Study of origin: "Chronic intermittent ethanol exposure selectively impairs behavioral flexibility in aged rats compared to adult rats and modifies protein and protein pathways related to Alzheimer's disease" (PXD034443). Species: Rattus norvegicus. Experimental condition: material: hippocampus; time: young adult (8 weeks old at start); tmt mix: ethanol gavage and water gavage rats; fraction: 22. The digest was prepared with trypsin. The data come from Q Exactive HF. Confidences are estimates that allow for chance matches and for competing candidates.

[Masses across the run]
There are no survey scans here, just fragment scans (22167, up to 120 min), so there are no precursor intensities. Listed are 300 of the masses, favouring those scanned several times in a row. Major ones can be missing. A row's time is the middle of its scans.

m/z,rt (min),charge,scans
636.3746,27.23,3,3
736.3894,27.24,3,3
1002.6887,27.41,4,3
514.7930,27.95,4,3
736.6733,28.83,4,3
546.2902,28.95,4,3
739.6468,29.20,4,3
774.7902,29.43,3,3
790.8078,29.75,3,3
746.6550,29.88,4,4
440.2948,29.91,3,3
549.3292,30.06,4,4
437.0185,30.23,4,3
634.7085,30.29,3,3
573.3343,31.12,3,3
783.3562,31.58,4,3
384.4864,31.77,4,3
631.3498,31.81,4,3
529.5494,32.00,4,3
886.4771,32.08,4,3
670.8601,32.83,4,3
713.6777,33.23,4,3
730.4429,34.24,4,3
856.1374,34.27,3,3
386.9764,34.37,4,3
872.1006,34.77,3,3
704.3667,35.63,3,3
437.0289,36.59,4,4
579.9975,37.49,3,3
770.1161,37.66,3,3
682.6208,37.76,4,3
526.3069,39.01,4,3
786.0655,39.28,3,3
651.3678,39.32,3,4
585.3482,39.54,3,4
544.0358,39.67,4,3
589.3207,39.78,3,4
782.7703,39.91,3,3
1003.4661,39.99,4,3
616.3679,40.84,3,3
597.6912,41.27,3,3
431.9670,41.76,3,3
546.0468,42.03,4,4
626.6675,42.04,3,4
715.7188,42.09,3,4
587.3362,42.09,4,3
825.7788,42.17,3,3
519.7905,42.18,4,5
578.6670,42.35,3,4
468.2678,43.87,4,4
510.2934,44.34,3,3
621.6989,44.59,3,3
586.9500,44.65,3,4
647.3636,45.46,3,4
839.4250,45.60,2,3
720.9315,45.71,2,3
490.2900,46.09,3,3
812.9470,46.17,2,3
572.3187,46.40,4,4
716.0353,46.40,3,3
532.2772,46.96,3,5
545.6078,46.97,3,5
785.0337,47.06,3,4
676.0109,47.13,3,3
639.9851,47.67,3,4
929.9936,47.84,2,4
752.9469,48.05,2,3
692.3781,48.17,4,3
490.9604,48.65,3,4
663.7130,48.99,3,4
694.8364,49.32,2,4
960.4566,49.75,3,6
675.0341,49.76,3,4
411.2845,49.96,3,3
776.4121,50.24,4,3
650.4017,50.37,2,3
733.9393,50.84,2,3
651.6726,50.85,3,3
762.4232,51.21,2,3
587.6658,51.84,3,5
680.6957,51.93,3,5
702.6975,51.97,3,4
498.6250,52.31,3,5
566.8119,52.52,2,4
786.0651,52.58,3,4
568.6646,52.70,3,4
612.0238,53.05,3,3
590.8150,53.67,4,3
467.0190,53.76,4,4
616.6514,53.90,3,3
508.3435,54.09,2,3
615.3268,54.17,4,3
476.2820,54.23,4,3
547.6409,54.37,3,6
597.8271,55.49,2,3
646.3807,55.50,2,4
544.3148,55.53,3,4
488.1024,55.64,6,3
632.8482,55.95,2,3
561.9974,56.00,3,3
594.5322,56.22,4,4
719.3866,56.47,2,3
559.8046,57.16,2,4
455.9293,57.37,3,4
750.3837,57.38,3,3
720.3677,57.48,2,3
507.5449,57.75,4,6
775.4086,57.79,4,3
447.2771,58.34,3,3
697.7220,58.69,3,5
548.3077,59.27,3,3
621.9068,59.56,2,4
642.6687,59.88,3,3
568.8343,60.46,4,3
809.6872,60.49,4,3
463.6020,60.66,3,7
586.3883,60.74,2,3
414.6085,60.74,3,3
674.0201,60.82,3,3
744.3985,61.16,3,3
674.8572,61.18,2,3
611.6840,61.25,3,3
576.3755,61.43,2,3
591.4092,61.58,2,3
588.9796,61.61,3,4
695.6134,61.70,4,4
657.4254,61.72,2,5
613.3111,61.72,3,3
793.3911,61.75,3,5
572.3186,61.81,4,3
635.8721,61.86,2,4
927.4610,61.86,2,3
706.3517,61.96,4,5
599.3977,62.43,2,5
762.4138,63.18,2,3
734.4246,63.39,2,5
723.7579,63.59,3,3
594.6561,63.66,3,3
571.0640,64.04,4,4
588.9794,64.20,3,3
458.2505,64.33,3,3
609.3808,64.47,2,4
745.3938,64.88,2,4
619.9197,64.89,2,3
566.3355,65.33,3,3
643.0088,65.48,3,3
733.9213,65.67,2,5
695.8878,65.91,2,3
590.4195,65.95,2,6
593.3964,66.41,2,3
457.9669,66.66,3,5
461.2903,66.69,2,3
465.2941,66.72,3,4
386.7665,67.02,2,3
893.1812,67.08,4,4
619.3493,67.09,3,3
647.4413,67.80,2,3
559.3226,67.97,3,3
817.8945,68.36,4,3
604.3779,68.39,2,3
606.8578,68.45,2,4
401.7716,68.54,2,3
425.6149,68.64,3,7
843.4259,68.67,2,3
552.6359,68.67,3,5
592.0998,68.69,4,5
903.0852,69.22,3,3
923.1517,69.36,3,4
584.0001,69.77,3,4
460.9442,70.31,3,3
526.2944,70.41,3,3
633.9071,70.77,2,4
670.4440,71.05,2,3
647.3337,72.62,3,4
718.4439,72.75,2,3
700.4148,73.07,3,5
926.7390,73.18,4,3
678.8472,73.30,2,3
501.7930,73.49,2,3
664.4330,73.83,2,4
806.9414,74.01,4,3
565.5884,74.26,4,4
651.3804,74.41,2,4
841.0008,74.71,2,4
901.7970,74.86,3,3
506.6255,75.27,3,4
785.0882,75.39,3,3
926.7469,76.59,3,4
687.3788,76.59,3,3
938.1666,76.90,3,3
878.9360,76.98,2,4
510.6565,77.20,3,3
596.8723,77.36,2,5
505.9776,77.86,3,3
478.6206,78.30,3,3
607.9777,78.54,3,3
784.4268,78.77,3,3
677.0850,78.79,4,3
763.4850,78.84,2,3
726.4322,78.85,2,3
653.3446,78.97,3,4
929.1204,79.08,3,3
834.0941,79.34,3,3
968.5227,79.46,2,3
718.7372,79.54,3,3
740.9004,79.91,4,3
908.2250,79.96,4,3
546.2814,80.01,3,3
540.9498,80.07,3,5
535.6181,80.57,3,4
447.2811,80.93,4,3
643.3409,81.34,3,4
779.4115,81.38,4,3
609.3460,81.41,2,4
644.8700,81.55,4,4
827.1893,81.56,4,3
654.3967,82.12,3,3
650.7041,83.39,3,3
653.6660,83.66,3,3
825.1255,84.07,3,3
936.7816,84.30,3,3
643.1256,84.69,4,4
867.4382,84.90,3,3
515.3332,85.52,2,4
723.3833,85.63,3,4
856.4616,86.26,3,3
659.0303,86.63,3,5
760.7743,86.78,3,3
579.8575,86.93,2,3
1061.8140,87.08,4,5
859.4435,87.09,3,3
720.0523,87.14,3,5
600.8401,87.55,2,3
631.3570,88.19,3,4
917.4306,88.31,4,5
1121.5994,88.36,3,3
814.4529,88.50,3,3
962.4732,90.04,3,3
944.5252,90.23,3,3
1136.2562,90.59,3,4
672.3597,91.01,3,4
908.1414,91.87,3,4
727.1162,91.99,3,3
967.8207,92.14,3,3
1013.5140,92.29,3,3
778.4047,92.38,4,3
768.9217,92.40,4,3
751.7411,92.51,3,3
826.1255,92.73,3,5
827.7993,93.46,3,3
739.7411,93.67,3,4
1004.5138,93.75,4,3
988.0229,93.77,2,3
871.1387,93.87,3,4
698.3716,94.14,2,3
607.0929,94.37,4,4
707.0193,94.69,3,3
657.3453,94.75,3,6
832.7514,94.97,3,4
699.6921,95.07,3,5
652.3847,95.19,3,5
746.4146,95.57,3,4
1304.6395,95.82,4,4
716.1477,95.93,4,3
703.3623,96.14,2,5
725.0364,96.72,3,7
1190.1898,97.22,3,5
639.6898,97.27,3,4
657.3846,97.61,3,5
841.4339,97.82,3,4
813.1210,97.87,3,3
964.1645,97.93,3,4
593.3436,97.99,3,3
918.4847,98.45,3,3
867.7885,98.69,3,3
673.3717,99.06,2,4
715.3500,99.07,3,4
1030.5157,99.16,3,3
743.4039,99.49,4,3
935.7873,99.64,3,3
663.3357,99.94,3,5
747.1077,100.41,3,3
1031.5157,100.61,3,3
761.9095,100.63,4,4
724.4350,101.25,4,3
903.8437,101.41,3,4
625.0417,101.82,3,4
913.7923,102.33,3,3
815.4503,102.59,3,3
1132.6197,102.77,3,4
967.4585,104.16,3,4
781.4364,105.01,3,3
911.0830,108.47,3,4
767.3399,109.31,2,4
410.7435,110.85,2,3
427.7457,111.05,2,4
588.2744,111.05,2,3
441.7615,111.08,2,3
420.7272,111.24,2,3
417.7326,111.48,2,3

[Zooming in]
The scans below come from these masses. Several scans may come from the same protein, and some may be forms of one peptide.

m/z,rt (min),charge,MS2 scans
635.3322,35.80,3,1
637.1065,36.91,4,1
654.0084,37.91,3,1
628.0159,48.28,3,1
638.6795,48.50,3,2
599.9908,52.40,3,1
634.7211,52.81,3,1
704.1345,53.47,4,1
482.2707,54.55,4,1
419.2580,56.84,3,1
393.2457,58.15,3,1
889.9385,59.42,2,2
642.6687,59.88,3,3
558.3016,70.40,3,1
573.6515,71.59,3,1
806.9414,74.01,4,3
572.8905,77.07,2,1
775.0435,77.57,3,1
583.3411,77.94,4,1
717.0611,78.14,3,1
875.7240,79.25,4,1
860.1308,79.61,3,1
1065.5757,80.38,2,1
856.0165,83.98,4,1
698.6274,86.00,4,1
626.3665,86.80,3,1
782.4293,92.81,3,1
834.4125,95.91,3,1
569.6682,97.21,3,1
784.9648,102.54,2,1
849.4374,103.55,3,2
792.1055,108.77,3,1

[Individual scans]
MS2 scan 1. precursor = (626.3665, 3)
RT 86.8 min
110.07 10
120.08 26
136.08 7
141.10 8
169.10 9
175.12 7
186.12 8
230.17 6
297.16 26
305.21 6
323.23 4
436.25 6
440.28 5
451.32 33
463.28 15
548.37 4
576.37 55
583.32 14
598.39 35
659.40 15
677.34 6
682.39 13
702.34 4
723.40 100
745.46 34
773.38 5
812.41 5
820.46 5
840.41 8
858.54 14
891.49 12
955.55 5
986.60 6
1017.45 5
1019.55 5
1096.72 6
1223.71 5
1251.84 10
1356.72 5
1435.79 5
Interpretation: [TMTpro]-SALM[Oxidation]PAQLFFK[TMTpro] [0.99]
Fragment assignments: 120.08 is imm F, 141.10 is int. PA-CO, 169.10 is int. PA, 297.16 is int. PAQ, 305.21 is whole tag, 451.32 is y1, 463.28 is b2, 548.37 is a3, 576.37 is b3, 598.39 is y2, 659.40 is b4-CH4SO, 723.40 is b4, 745.46 is y3, 820.46 is b5, 858.54 is y4, 891.49 is b6, 955.55 is b7-CH4SO, 986.60 is y5, 1019.55 is b7

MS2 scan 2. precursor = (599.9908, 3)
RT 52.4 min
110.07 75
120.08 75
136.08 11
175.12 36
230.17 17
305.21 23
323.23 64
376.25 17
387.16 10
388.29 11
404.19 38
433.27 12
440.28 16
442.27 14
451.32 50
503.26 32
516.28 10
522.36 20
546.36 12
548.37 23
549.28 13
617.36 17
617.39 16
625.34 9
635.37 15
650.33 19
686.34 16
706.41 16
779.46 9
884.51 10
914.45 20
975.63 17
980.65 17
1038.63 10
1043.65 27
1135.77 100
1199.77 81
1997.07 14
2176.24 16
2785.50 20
Interpretation: [TMTpro]-DEHLDFIQAHLR [0.90]
Fragment assignments: 110.07 is imm H, 120.08 is imm F, 175.12 is y1, 305.21 is whole tag, 549.28 is b2, 625.34 is y10²⁺, 686.34 is b3, 884.51 is y7, 914.45 is b5

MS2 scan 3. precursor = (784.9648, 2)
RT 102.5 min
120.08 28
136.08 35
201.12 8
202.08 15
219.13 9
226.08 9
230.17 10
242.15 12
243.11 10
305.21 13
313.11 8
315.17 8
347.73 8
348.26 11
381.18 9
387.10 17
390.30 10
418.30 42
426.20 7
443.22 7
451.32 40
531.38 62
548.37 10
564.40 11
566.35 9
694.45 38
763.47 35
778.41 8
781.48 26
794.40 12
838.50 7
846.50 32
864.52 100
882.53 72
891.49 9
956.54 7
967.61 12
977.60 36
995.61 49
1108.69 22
Interpretation: [TMTpro]-IIYSTLLQNSI [0.99]
Fragment assignments: 136.08 is imm Y, 201.12 is y2-H2O, 202.08 is int. NS, 219.13 is y2, 242.15 is int. LQ, 243.11 is int. QN, 305.21 is whole tag, 315.17 is y3-H2O, 390.30 is a1, 418.30 is b1, 443.22 is y4-H2O, 531.38 is b2, 694.45 is b3, 763.47 is b4-H2O, 781.48 is b4, 864.52 is b5-H2O, 882.53 is b5, 967.61 is a6, 977.60 is b6-H2O, 995.61 is b6, 1108.69 is b7

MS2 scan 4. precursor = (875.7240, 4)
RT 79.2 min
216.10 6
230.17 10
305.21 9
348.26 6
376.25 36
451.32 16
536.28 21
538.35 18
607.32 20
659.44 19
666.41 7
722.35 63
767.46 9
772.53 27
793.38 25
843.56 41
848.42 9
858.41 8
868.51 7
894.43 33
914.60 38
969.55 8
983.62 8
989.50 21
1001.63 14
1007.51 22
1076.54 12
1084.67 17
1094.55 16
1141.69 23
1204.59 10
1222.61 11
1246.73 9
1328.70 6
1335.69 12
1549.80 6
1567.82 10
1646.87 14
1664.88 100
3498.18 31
Interpretation: [TMTpro]-VLAALAASTGSSSVASSAPPAASSGQTTTQSK[TMTpro] [0.90]
Fragment assignments: 216.10 is int. QS, 305.21 is whole tag, 451.32 is y1, 538.35 is y2, 659.44 is b4, 666.41 is y3, 767.46 is y4, 772.53 is b5, 843.56 is b6, 868.51 is y5, 914.60 is b7, 969.55 is y6, 983.62 is b8-H2O, 1001.63 is b8, 1084.67 is b9-H2O, 1141.69 is b10-H2O, 1246.73 is b11, 1328.70 is y10, 1567.82 is y13, 1646.87 is y14-H2O, 1664.88 is y14

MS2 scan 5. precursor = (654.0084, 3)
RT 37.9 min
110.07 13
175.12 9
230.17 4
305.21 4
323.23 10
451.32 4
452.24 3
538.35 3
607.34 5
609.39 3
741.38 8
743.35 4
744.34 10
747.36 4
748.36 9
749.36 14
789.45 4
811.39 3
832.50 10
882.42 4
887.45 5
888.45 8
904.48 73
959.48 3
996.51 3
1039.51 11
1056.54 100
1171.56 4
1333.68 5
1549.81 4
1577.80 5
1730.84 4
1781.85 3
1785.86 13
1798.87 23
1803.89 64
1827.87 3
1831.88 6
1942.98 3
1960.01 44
Interpretation: [TMTpro]-GGVRDDPAFGGPFHAR [0.99]
Fragment assignments: 110.07 is imm H, 175.12 is y1, 305.21 is whole tag, 741.38 is y7, 789.45 is b5, 887.45 is b6-NH3, 888.45 is y8, 904.48 is b6, 959.48 is y9, 1039.51 is y10-NH3, 1056.54 is y10, 1171.56 is y11, 1333.68 is b11, 1549.81 is a13, 1577.80 is b13, 1960.01 is p

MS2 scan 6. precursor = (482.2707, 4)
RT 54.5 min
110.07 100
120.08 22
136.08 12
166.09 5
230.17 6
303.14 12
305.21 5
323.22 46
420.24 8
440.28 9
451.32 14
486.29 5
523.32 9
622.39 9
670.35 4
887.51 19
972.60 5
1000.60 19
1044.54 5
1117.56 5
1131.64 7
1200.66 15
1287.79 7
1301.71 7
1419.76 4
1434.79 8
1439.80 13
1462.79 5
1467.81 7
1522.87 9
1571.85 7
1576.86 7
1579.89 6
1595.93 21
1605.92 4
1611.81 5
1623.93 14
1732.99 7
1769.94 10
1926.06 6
Interpretation: no confident match

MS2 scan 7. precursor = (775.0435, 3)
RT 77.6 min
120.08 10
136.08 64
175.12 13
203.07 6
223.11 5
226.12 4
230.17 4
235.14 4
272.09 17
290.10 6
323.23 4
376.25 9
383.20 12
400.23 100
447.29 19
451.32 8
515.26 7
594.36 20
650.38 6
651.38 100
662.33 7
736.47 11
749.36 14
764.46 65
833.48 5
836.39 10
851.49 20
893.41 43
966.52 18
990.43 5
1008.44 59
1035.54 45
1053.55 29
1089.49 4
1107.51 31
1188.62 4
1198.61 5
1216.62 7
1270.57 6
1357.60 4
Interpretation: [TMTpro]-AAFGISDSYVDGSSFDPQR [0.99]
Fragment assignments: 120.08 is imm F, 136.08 is imm Y, 175.12 is y1, 203.07 is int. SD, 226.12 is int. PQ, 272.09 is int. SDS-H2O, 290.10 is int. SDS, 376.25 is b1, 383.20 is y3-NH3, 400.23 is y3, 447.29 is b2, 515.26 is y4, 594.36 is b3, 651.38 is b4, 662.33 is y5, 736.47 is a5, 749.36 is y6, 764.46 is b5, 833.48 is b6-H2O, 836.39 is y7, 851.49 is b6, 893.41 is y8, 966.52 is b7, 990.43 is y9-H2O, 1008.44 is y9, 1035.54 is b8-H2O, 1053.55 is b8, 1089.49 is y10-H2O, 1107.51 is y10, 1188.62 is a9, 1198.61 is b9-H2O, 1216.62 is b9, 1270.57 is y11, 1357.60 is y12

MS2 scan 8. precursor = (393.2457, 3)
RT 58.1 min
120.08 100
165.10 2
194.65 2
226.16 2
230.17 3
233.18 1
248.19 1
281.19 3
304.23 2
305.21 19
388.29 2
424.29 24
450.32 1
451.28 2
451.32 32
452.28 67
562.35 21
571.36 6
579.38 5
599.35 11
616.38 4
Interpretation: [Acetyl]-SIRVTQK[TMTpro] [0.90]
Fragment assignments: 226.16 is y1²⁺, 305.21 is whole tag, 451.32 is y1, 562.35 is y2-NH3, 571.36 is a5, 579.38 is y2, 599.35 is b5

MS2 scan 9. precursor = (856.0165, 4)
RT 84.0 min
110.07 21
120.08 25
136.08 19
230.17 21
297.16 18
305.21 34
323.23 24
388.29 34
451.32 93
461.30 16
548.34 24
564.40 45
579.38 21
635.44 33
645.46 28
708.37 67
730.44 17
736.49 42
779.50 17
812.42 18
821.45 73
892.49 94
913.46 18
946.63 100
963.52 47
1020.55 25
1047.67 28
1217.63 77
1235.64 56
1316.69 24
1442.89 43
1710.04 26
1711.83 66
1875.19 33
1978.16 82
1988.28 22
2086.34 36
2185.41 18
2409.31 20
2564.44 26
Interpretation: [TMTpro]-TAAC[Carbamidomethyl]LAAGNTVVIK[TMTpro]PAQVTPLTALK[TMTpro] [0.99]
Fragment assignments: 297.16 is int. PAQ, 305.21 is whole tag, 451.32 is y1, 548.34 is b3, 564.40 is y2, 635.44 is y3, 645.46 is int. VIK[TMTpro], 708.37 is b4, 736.49 is y4, 821.45 is b5, 892.49 is b6, 946.63 is y6, 963.52 is b7, 1020.55 is b8, 1047.67 is y7, 1217.63 is b10-H2O, 1235.64 is b10, 1316.69 is b11-H2O, 1442.89 is y11, 1875.19 is y12, 1988.28 is y13

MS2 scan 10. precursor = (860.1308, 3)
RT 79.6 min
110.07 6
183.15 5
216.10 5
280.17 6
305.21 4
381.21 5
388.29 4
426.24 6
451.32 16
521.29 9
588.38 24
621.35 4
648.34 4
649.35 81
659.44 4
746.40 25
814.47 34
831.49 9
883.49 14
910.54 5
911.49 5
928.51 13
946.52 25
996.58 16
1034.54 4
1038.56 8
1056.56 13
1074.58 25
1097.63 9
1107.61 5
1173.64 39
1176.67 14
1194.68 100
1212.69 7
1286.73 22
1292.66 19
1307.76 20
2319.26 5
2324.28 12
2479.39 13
Interpretation: [TMTpro]-SEQPLSQVLPTLS[Phospho]PEHK[TMTpro] [0.99]
Fragment assignments: 110.07 is imm H, 216.10 is int. SQ, 305.21 is whole tag, 426.24 is int. QPLS, 451.32 is y1, 521.29 is b2, 588.38 is y2, 621.35 is a3, 649.35 is b3, 746.40 is b4, 814.47 is y4, 883.49 is y5-H3PO4, 928.51 is b6-H2O, 946.52 is b6, 996.58 is y6-H3PO4, 1056.56 is b7-H2O, 1074.58 is b7, 1097.63 is y7-H3PO4, 1173.64 is b8, 1194.68 is y8-H3PO4, 1286.73 is b9, 1292.66 is y8, 1307.76 is y9-H3PO4

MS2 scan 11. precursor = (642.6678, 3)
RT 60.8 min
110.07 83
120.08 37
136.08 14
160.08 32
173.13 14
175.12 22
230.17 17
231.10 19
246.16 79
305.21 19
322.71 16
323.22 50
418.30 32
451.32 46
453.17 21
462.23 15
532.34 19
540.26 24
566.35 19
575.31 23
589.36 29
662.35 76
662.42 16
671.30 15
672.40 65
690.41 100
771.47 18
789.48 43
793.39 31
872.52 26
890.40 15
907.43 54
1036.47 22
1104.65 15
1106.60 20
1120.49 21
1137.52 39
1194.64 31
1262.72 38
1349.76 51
Interpretation: [TMTpro]-INGTVTENMSLTDAR [0.99]
Fragment assignments: 175.12 is y1, 231.10 is int. TE, 246.16 is y2, 305.21 is whole tag, 418.30 is b1, 462.23 is y4, 532.34 is b2, 575.31 is y5, 589.36 is b3, 662.35 is y6, 662.42 is a4, 672.40 is b4-H2O, 690.41 is b4, 771.47 is b5-H2O, 789.48 is b5, 793.39 is y7, 872.52 is b6-H2O, 890.40 is y8-NH3, 907.43 is y8, 1036.47 is y9, 1120.49 is y10-NH3, 1137.52 is y10

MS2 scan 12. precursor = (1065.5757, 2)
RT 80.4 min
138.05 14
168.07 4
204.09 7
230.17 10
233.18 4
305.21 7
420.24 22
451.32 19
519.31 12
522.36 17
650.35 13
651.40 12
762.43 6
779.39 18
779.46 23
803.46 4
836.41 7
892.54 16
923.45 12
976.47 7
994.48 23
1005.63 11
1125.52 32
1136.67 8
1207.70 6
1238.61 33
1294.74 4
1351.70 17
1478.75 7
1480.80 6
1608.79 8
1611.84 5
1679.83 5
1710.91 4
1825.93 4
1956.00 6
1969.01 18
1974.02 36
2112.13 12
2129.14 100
Interpretation: [TMTpro]-DVMEGSAMLIQEAK[TMTpro] [0.99]
Fragment assignments: 305.21 is whole tag, 420.24 is b1, 451.32 is y1, 519.31 is b2, 522.36 is y2, 650.35 is b3, 651.40 is y3, 762.43 is y4-NH3, 779.39 is b4, 779.46 is y4, 836.41 is b5, 892.54 is y5, 923.45 is b6, 976.47 is b7-H2O, 994.48 is b7, 1005.63 is y6, 1125.52 is b8, 1136.67 is y7, 1207.70 is y8, 1238.61 is b9, 1294.74 is y9, 1351.70 is b10, 1480.80 is y11, 1608.79 is b12, 1611.84 is y12, 1679.83 is b13, 1710.91 is y13

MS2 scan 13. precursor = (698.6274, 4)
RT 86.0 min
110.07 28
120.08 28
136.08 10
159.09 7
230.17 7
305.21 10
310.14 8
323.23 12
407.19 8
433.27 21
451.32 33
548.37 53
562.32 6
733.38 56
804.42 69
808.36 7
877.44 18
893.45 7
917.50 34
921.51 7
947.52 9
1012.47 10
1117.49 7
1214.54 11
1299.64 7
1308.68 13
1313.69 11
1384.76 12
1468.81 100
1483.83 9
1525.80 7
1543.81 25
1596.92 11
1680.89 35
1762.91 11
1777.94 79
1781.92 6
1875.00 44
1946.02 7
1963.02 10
Interpretation: [TMTpro]-QGQDAIPPPDPGEQIFNLPK[TMTpro] plus a sodium ion in place of a proton (+21.982 Da), site not determined [0.40]
Fragment assignments: 120.08 is imm F, 305.21 is whole tag, 310.14 is int. PPD, 407.19 is int. PPPD, 433.27 is b1, 451.32 is y1, 548.37 is y2, 733.38 is b4, 804.42 is b5, 917.50 is b6, 1468.81 is y10, 1680.89 is y12, 1777.94 is y13, 1875.00 is y14

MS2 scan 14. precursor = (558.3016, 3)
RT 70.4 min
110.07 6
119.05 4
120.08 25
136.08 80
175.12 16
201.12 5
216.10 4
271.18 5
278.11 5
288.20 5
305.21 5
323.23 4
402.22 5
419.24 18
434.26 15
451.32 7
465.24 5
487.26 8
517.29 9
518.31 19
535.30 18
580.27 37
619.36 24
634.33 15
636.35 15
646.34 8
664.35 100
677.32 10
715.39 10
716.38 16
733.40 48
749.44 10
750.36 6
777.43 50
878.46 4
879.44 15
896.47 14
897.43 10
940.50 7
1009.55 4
Interpretation: [TMTpro]-ETELYNTVMLR [0.99]
Fragment assignments: 136.08 is imm Y, 175.12 is y1, 201.12 is int. TV, 216.10 is int. NT, 271.18 is y2-NH3, 278.11 is int. YN, 288.20 is y2, 305.21 is whole tag, 402.22 is y3-NH3, 419.24 is y3, 434.26 is b1, 517.29 is b2-H2O, 518.31 is y4, 535.30 is b2, 619.36 is y5, 636.35 is a3, 646.34 is b3-H2O, 664.35 is b3, 715.39 is y6-H2O, 716.38 is y6-NH3, 733.40 is y6, 749.44 is a4, 777.43 is b4, 878.46 is y7-H2O, 879.44 is y7-NH3, 896.47 is y7, 940.50 is b5, 1009.55 is y8

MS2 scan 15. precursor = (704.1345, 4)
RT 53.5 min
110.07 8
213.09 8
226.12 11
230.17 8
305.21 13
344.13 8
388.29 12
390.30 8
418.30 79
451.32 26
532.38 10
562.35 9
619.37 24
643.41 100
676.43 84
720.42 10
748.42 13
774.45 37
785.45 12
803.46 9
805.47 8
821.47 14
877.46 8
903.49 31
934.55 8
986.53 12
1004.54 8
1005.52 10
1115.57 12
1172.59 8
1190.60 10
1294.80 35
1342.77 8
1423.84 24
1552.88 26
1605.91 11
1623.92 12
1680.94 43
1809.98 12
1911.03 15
Interpretation: [TMTpro]-LPQMETEGAEEGK[TMTpro]EPQK[TMTpro] [0.99]
Fragment assignments: 226.12 is int. PQ, 305.21 is whole tag, 390.30 is a1, 418.30 is b1, 451.32 is y1, 562.35 is y2-NH3, 619.37 is int. EGK[TMTpro], 643.41 is b3, 676.43 is y3, 748.42 is int. EEGK[TMTpro], 774.45 is b4, 803.46 is y9-H2O²⁺, 805.47 is y4, 903.49 is b5, 986.53 is b6-H2O, 1004.54 is b6, 1115.57 is b7-H2O, 1172.59 is b8-H2O, 1190.60 is b8, 1294.80 is y6, 1423.84 is y7, 1552.88 is y8, 1605.91 is y9-H2O, 1623.92 is y9, 1680.94 is y10, 1809.98 is y11, 1911.03 is y12

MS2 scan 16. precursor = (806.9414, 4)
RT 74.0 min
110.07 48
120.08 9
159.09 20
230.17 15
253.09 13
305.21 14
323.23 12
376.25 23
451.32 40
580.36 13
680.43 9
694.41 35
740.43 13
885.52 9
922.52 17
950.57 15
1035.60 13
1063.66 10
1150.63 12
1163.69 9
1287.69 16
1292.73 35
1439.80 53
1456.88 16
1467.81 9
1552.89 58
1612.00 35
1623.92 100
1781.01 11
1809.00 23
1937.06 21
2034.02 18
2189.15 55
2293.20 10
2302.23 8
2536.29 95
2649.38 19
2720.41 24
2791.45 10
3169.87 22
Interpretation: [TMTpro]-APEK[TMTpro]EEFLAWQHDLEVNEK[TMTpro] [0.99]
Fragment assignments: 110.07 is imm H, 120.08 is imm F, 159.09 is imm W, 253.09 is int. HD, 305.21 is whole tag, 376.25 is b1, 451.32 is y1, 580.36 is y2, 694.41 is y3, 922.52 is y5, 1035.60 is y6, 1150.63 is y7, 1163.69 is b5, 1287.69 is y8, 1292.73 is b6, 1439.80 is b7, 1552.89 is b8, 1623.92 is b9

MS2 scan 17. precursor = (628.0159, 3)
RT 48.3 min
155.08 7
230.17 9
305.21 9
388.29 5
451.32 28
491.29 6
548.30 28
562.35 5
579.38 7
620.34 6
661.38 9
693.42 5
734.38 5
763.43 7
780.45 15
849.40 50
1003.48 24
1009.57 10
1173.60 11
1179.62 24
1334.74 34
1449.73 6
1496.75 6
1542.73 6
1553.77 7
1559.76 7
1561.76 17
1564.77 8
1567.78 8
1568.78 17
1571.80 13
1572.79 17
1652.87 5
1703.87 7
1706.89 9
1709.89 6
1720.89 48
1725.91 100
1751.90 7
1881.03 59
Interpretation: [TMTpro]-AGDLPDRDTWK[TMTpro] [0.90]
Fragment assignments: 305.21 is whole tag, 451.32 is y1, 548.30 is b3, 661.38 is b4, 1009.57 is y5, 1334.74 is y8

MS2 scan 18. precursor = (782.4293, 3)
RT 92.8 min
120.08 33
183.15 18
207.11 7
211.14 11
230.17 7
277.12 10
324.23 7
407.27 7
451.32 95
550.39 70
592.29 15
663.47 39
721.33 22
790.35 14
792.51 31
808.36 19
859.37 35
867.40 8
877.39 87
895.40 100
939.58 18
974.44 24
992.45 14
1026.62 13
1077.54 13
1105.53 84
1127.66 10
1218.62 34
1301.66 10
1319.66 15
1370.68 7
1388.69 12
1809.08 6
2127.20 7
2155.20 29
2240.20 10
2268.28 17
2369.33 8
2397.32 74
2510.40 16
Interpretation: [TMTpro]-DGDESSPILTSFELVK[TMTpro] [0.99]
Fragment assignments: 120.08 is imm F, 183.15 is int. PI-CO, 211.14 is int. PI, 277.12 is int. FE, 324.23 is int. PIL, 451.32 is y1, 550.39 is y2, 592.29 is b3, 663.47 is y3, 721.33 is b4, 790.35 is b5-H2O, 792.51 is y4, 808.36 is b5, 867.40 is a6, 877.39 is b6-H2O, 895.40 is b6, 939.58 is y5, 974.44 is b7-H2O, 992.45 is b7, 1026.62 is y6, 1077.54 is a8, 1105.53 is b8, 1127.66 is y7, 1218.62 is b9, 1301.66 is b10-H2O, 1319.66 is b10, 1388.69 is b11-H2O

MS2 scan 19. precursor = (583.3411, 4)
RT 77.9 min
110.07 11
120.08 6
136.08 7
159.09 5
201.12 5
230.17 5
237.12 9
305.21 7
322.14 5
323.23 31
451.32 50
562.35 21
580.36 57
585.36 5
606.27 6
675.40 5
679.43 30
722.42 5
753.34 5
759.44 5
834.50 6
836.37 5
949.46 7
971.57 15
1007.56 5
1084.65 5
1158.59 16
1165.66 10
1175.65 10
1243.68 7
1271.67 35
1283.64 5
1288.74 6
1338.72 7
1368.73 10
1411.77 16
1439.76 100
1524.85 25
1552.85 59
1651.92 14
Interpretation: [TMTpro]-TYGFHFTIPALVVEK[TMTpro] [0.99]
Fragment assignments: 110.07 is imm H, 120.08 is imm F, 136.08 is imm Y, 305.21 is whole tag, 451.32 is y1, 562.35 is y2-H2O, 580.36 is y2, 679.43 is y3, 1158.59 is b7, 1243.68 is a8, 1271.67 is b8, 1368.73 is b9, 1411.77 is a10, 1439.76 is b10, 1524.85 is a11, 1552.85 is b11, 1651.92 is b12

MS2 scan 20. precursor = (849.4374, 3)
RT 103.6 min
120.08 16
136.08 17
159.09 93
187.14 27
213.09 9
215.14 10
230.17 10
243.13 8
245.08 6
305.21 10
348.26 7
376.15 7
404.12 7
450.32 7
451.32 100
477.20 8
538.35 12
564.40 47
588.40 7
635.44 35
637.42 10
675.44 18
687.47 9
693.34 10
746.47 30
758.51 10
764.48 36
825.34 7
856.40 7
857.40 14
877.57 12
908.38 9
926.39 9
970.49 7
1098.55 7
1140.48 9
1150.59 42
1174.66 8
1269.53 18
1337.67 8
Interpretation: TIPDYTSFNTVDEWLEAIK[TMTpro] [0.90]
Fragment assignments: 120.08 is imm F, 136.08 is imm Y, 159.09 is imm W, 187.14 is a2, 213.09 is int. PD, 215.14 is b2, 243.13 is int. LE, 245.08 is int. DE, 305.21 is whole tag, 376.15 is int. PDY, 451.32 is y1, 477.20 is int. PDYT, 564.40 is y2, 635.44 is y3, 746.47 is y4-H2O, 764.48 is y4, 877.57 is y5

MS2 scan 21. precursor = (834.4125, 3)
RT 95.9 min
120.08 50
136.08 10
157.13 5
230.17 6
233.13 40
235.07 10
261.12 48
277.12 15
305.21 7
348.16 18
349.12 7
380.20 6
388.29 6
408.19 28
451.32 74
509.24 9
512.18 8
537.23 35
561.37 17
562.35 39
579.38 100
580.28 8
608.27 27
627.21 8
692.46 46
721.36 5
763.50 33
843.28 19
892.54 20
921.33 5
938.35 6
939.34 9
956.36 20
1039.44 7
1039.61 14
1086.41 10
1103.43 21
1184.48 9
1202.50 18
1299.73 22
Interpretation: M[Oxidation]SNYDTDLFVPYFEAIQK[TMTpro] [0.99]
Fragment assignments: 120.08 is imm F, 136.08 is imm Y, 233.13 is int. PY-CO, 235.07 is b2, 261.12 is int. PY, 277.12 is int. FE, 305.21 is whole tag, 348.16 is int. FEA, 349.12 is b3, 408.19 is int. PYF, 451.32 is y1, 512.18 is b4, 537.23 is int. PYFE, 561.37 is y2-H2O, 562.35 is y2-NH3, 579.38 is y2, 608.27 is int. PYFEA, 627.21 is b5, 692.46 is y3, 721.36 is int. PYFEAI, 763.50 is y4, 843.28 is b7, 892.54 is y5, 938.35 is b8-H2O, 939.34 is b8-NH3, 956.36 is b8, 1039.44 is b9-CH4SO, 1039.61 is y6, 1086.41 is b9-NH3, 1103.43 is b9, 1184.48 is b10-H2O, 1202.50 is b10, 1299.73 is y8

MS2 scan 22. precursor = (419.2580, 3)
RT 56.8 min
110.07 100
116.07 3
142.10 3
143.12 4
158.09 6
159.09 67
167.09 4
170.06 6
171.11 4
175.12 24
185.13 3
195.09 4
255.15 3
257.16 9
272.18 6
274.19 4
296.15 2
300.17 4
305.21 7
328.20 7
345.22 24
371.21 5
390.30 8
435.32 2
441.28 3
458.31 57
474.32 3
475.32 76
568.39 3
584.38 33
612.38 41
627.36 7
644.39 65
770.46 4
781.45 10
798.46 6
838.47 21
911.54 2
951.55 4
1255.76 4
Interpretation: [TMTpro]-LGHWLAVR [0.99]
Fragment assignments: 110.07 is imm H, 143.12 is int. AV-CO, 158.09 is y1-NH3, 159.09 is imm W, 167.09 is int. GH-CO, 171.11 is int. AV, 175.12 is y1, 185.13 is int. LA, 195.09 is int. GH, 257.16 is y2-NH3, 272.18 is int. WL-CO, 274.19 is y2, 300.17 is int. WL, 305.21 is whole tag, 328.20 is y3-NH3, 345.22 is y3, 371.21 is int. WLA, 390.30 is a1, 441.28 is y4-NH3, 458.31 is y4, 475.32 is b2, 584.38 is a3, 612.38 is b3, 627.36 is y5-NH3, 644.39 is y5, 770.46 is a4, 781.45 is y6, 798.46 is b4, 838.47 is y7, 911.54 is b5, 1255.76 is p

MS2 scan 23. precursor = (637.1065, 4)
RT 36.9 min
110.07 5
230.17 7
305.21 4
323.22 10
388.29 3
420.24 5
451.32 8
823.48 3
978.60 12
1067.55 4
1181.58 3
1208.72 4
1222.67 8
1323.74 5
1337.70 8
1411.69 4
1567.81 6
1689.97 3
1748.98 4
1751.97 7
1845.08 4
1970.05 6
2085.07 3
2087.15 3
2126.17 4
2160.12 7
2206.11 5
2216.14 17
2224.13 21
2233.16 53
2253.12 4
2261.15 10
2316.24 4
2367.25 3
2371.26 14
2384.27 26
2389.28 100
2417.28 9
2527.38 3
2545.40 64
Interpretation: [TMTpro]-DLK[TMTpro]QDDEDSK[TMTpro]INGR [0.90]
Fragment assignments: 305.21 is whole tag, 420.24 is b1, 978.60 is y6, 1208.72 is b5, 1222.67 is y8, 1323.74 is b6, 1337.70 is y9, 1567.81 is b8, 2087.15 is b10, 2126.17 is y13, 2545.40 is p

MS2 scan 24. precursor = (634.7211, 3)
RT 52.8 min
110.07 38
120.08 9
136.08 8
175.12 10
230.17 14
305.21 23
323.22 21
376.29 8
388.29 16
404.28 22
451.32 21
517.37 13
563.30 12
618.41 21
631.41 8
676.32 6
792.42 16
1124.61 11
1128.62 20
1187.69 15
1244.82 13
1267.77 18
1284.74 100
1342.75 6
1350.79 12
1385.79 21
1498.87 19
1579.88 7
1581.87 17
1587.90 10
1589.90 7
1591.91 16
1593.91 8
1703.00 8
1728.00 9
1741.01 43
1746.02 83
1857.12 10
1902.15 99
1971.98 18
Interpretation: [TMTpro]-VLTPPK[TMTpro]PGMTPR [0.99]
Fragment assignments: 175.12 is y1, 305.21 is whole tag, 376.29 is a1, 404.28 is b1, 517.37 is b2, 618.41 is b3, 1187.69 is y8, 1244.82 is b6, 1284.74 is y9, 1385.79 is y10, 1498.87 is y11, 1902.15 is p

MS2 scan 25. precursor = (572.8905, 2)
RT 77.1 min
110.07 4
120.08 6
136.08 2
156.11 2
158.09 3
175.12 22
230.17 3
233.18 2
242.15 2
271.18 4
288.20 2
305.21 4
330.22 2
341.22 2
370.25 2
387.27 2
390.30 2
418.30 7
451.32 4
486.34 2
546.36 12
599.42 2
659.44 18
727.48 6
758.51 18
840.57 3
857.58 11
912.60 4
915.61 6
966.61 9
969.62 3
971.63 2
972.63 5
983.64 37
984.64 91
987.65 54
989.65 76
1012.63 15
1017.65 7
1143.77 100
Interpretation: [TMTpro]-LQLVVLR [0.99]
Fragment assignments: 158.09 is y1-NH3, 175.12 is y1, 271.18 is y2-NH3, 288.20 is y2, 305.21 is whole tag, 341.22 is int. QLV, 370.25 is y3-NH3, 387.27 is y3, 390.30 is a1, 418.30 is b1, 486.34 is y4, 546.36 is b2, 599.42 is y5, 659.44 is b3, 727.48 is y6, 758.51 is b4, 857.58 is b5

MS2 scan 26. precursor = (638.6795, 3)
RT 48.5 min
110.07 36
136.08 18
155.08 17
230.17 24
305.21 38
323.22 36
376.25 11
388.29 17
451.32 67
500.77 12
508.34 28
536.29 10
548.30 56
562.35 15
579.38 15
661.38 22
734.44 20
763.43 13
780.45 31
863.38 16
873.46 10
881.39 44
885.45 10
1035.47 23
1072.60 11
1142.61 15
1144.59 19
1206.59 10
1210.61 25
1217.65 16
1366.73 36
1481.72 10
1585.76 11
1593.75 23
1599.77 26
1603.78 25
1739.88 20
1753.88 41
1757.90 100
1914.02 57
Relative to scan 17, this peptide measures about 31.99 Da heavier. Shared peaks include scan 17's b3, b4 and y1. Shifted by that mass: scan 17's y8 to 1366.73.
Interpretation: [TMTpro]-AGDLPDRDTW[Dioxidation]K[TMTpro] [0.85]
Fragment assignments: 305.21 is whole tag, 376.25 is b1, 451.32 is y1, 548.30 is b3, 661.38 is b4, 873.46 is b6, 1144.59 is b8, 1366.73 is y8, 1914.02 is p

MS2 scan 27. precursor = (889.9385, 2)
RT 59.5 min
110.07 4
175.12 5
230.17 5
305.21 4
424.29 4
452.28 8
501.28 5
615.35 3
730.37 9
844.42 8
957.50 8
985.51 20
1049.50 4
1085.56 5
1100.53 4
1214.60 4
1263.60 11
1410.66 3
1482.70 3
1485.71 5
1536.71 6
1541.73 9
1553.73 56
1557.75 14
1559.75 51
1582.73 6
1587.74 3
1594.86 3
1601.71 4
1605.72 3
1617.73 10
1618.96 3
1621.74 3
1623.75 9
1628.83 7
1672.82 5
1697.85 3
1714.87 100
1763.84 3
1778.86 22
Interpretation: [TMTpro]-FYDNIQEM[Oxidation]VGSR [0.90]
Fragment assignments: 175.12 is y1, 305.21 is whole tag, 424.29 is a1, 452.28 is b1, 501.28 is y5-CH4SO, 615.35 is b2, 730.37 is b3, 844.42 is b4, 957.50 is b5, 985.51 is y9-CH4SO, 1049.50 is y9, 1085.56 is b6, 1100.53 is y10-CH4SO, 1214.60 is b7, 1263.60 is y11-CH4SO, 1587.74 is b11-NH3, 1778.86 is p

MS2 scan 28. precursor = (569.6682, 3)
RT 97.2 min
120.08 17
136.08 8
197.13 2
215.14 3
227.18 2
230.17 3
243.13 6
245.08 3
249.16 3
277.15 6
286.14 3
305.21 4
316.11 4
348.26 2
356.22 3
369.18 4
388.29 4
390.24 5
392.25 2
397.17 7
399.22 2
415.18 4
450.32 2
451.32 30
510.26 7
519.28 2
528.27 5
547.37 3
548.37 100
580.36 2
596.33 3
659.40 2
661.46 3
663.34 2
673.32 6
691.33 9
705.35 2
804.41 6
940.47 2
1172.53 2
Interpretation: EDAVLYLLEIPK[TMTpro] [0.99]
Fragment assignments: 136.08 is imm Y, 215.14 is int. LE-CO, 227.18 is int. LL, 243.13 is int. LE, 245.08 is b2, 249.16 is int. LY-CO, 277.15 is int. LY, 286.14 is int. DAV, 305.21 is whole tag, 316.11 is b3, 356.22 is int. LLE, 390.24 is int. LYL, 397.17 is b4-H2O, 399.22 is int. DAVL, 415.18 is b4, 451.32 is y1, 510.26 is b5-H2O, 519.28 is int. YLLE, 528.27 is b5, 548.37 is y2, 661.46 is y3, 663.34 is a6, 673.32 is b6-H2O, 691.33 is b6, 804.41 is b7

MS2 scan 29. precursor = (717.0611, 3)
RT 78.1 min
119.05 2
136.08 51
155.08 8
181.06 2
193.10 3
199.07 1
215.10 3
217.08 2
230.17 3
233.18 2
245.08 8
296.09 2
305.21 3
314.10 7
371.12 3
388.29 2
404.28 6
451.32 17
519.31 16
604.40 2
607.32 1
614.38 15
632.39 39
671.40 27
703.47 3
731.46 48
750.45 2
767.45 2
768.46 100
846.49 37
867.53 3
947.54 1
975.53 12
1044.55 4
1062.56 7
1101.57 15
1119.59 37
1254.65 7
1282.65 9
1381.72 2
Interpretation: [TMTpro]-VDLVDESGYVPGYK[TMTpro] [0.99]
Fragment assignments: 136.08 is imm Y, 155.08 is int. PG, 199.07 is int. ES-H2O, 215.10 is int. VD, 217.08 is int. ES, 245.08 is int. DE, 305.21 is whole tag, 404.28 is b1, 451.32 is y1, 519.31 is b2, 604.40 is a3, 614.38 is y2, 632.39 is b3, 671.40 is y3, 703.47 is a4, 731.46 is b4, 750.45 is y4-H2O, 768.46 is y4, 846.49 is b5, 867.53 is y5, 947.54 is a6, 975.53 is b6, 1044.55 is b7-H2O, 1062.56 is b7, 1101.57 is b8-H2O, 1119.59 is b8, 1254.65 is a9, 1282.65 is b9, 1381.72 is b10

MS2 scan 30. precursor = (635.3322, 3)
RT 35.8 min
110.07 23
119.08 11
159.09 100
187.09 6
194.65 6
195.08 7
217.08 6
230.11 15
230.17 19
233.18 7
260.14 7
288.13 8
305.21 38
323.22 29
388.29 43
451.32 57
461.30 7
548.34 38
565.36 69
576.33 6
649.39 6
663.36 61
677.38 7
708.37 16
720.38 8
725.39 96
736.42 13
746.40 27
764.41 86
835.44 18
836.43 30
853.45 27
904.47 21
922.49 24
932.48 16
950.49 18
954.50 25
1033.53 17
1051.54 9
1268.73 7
Interpretation: DK[TMTpro]DTWTQC[Carbamidomethyl]NK[TMTpro] [0.99]
Fragment assignments: 159.09 is imm W, 217.08 is int. DT, 230.11 is int. TQ, 260.14 is int. TW-CO, 288.13 is int. TW, 305.21 is whole tag, 451.32 is y1, 548.34 is b2, 565.36 is y2, 649.39 is int. K[TMTpro]DT, 663.36 is b3, 708.37 is y3-NH3, 725.39 is y3, 736.42 is a4, 746.40 is b4-H2O, 764.41 is b4, 835.44 is y4-H2O, 836.43 is y4-NH3, 853.45 is y4, 922.49 is a5, 932.48 is b5-H2O, 950.49 is b5, 954.50 is y5, 1033.53 is b6-H2O, 1051.54 is b6

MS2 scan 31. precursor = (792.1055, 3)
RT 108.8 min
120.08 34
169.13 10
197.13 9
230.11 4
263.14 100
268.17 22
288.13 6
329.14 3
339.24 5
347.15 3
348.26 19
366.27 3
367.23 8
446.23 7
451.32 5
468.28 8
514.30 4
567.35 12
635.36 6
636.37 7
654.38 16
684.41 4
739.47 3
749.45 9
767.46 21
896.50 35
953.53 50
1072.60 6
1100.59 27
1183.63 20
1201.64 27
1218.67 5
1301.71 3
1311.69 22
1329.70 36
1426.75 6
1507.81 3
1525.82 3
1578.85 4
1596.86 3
Interpretation: [TMTpro]-YVSLEGFTQPVAVFLGVPF [0.99]
Fragment assignments: 120.08 is imm F, 169.13 is int. PV-CO, 197.13 is int. PV, 230.11 is int. TQ, 263.14 is y2, 268.17 is int. PVA, 367.23 is int. PVAV, 468.28 is b1, 514.30 is int. PVAVF, 567.35 is b2, 636.37 is b3-H2O, 654.38 is b3, 739.47 is a4, 749.45 is b4-H2O, 767.46 is b4, 896.50 is b5, 953.53 is b6, 1072.60 is a7, 1100.59 is b7, 1183.63 is b8-H2O, 1201.64 is b8, 1301.71 is a9, 1311.69 is b9-H2O, 1329.70 is b9, 1426.75 is b10, 1507.81 is b11-H2O, 1525.82 is b11, 1578.85 is b12-H2O, 1596.86 is b12

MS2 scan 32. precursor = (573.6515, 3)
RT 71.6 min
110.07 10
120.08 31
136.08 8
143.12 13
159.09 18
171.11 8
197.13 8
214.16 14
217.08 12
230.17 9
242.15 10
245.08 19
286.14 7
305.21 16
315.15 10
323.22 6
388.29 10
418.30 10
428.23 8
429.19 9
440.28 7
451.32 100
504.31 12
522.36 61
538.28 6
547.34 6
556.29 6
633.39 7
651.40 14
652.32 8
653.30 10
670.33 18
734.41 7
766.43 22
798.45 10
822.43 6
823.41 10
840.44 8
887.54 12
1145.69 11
Interpretation: QIWQNLGLDEAK[TMTpro] [0.99]
Fragment assignments: 143.12 is int. LG-CO, 159.09 is imm W, 171.11 is int. LG, 214.16 is a2, 217.08 is int. DE-CO, 242.15 is b2, 245.08 is int. DE, 286.14 is int. GLD, 305.21 is whole tag, 315.15 is int. WQ, 428.23 is b3, 429.19 is int. WQN, 451.32 is y1, 522.36 is y2, 538.28 is b4-H2O, 556.29 is b4, 633.39 is y3-H2O, 651.40 is y3, 652.32 is b5-H2O, 653.30 is b5-NH3, 670.33 is b5, 766.43 is y4, 822.43 is b7-H2O, 823.41 is b7-NH3, 840.44 is b7

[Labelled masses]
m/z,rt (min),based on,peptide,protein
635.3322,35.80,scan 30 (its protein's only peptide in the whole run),DK[TMTpro]DTWTQC[Carbamidomethyl]NK[TMTpro],Adam22 (rests on one peptide)
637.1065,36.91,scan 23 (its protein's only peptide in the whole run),[TMTpro]-DLK[TMTpro]QDDEDSK[TMTpro]INGR,Pum2 (rests on one peptide)
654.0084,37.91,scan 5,[TMTpro]-GGVRDDPAFGGPFHAR,Slc25a46
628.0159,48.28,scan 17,[TMTpro]-AGDLPDRDTWK[TMTpro],Slc6a1
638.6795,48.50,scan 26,[TMTpro]-AGDLPDRDTW[Dioxidation]K[TMTpro],Slc6a1
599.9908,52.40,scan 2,[TMTpro]-DEHLDFIQAHLR,Dync1li2
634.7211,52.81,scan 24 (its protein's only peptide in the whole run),[TMTpro]-VLTPPK[TMTpro]PGMTPR,Fbxw9 (rests on one peptide)
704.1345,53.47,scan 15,[TMTpro]-LPQMETEGAEEGK[TMTpro]EPQK[TMTpro],Ubr4
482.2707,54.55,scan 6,not assigned,-
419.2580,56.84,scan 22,[TMTpro]-LGHWLAVR,Tjp2
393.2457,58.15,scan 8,[Acetyl]-SIRVTQK[TMTpro],-
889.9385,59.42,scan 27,[TMTpro]-FYDNIQEM[Oxidation]VGSR,Slc6a1
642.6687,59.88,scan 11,[TMTpro]-INGTVTENMSLTDAR,Tjp2
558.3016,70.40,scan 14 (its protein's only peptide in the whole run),[TMTpro]-ETELYNTVMLR,Acvr1 (rests on one peptide)
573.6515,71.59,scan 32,QIWQNLGLDEAK[TMTpro],Aars1
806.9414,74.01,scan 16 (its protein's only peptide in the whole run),[TMTpro]-APEK[TMTpro]EEFLAWQHDLEVNEK[TMTpro],Prkab1 (rests on one peptide)
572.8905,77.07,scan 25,[TMTpro]-LQLVVLR,Tjp2
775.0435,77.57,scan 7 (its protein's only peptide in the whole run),[TMTpro]-AAFGISDSYVDGSSFDPQR,Srrm2 (rests on one peptide)
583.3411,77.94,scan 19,[TMTpro]-TYGFHFTIPALVVEK[TMTpro],Dync1li2
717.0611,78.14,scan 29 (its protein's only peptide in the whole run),[TMTpro]-VDLVDESGYVPGYK[TMTpro],Tppp (rests on one peptide)
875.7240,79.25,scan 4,[TMTpro]-VLAALAASTGSSSVASSAPPAASSGQTTTQSK[TMTpro],Ubr4
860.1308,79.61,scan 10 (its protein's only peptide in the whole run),[TMTpro]-SEQPLSQVLPTLS[Phospho]PEHK[TMTpro],Srrm2 (rests on one peptide)
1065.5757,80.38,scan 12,[TMTpro]-DVMEGSAMLIQEAK[TMTpro],Tln2
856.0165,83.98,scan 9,[TMTpro]-TAAC[Carbamidomethyl]LAAGNTVVIK[TMTpro]PAQVTPLTALK[TMTpro],Aldh1l1
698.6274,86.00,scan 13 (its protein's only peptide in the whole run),[TMTpro]-QGQDAIPPPDPGEQIFNLPK[TMTpro] + a sodium ion in place of a proton (+21.982 Da) (site open) (only a guess),"Mapre2, if the peptide is right (rests on one peptide)"
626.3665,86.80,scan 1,[TMTpro]-SALM[Oxidation]PAQLFFK[TMTpro],Pik3c3
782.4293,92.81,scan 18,[TMTpro]-DGDESSPILTSFELVK[TMTpro],Pik3c3
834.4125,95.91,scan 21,M[Oxidation]SNYDTDLFVPYFEAIQK[TMTpro],Aars1
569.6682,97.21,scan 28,EDAVLYLLEIPK[TMTpro],Tjp2
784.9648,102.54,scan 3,[TMTpro]-IIYSTLLQNSI,Slc25a46
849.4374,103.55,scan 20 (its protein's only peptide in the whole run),TIPDYTSFNTVDEWLEAIK[TMTpro],Ephb2 (rests on one peptide)
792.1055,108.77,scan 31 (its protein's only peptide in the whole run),[TMTpro]-YVSLEGFTQPVAVFLGVPF,LINE-1 retrotransposable element ORF1 protein (Q6TXE2) (or a close relative) (rests on one peptide)

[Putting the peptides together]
- Scans 1 and 18: 2 peptides of Phosphatidylinositol 3-kinase catalytic subunit type 3 (Pik3c3, O88763). These scans cover residues 239-254 and 614-624 of its 887 residues.
- Scans 2 and 19: 2 peptides of Cytoplasmic dynein 1 light intermediate chain 2 (Dync1li2, Q62698). These scans cover residues 248-259 and 291-305 of its 497 residues.
- Scans 3 and 5: 2 peptides of Mitochondrial outer membrane protein SLC25A46 (Slc25a46, Q5EB62). These scans cover residues 16-31 and 408-418 of its 418 residues.
- Scans 4 and 15: 2 peptides of E3 ubiquitin-protein ligase UBR4 (Ubr4, Q2TL32). These scans cover residues 2596-2612 and 3344-3375 of its 5194 residues.
- Scans 7 and 10: 2 peptides of Serine/arginine repetitive matrix 2 (Srrm2, A0A8I6A2Y2). These scans cover residues 137-155 and 1206-1222 of its 2707 residues.
- Scans 11, 22, 25 and 28: 4 peptides of Tight junction protein 2 (Tjp2, A0ABK0LFN1). These scans cover residues 401-415, 425-431, 617-628 and 690-697 of its 1234 residues.
- Scans 17, 26 and 27: 2 peptides of Sodium- and chloride-dependent GABA transporter 1 (Slc6a1, P23978). These scans cover residues 38-48 and 480-491 of its 599 residues.
- Scans 21 and 32: 2 peptides of Alanine--tRNA ligase, cytoplasmic (Aars1, P50475). These scans cover residues 154-165 and 255-272 of its 968 residues.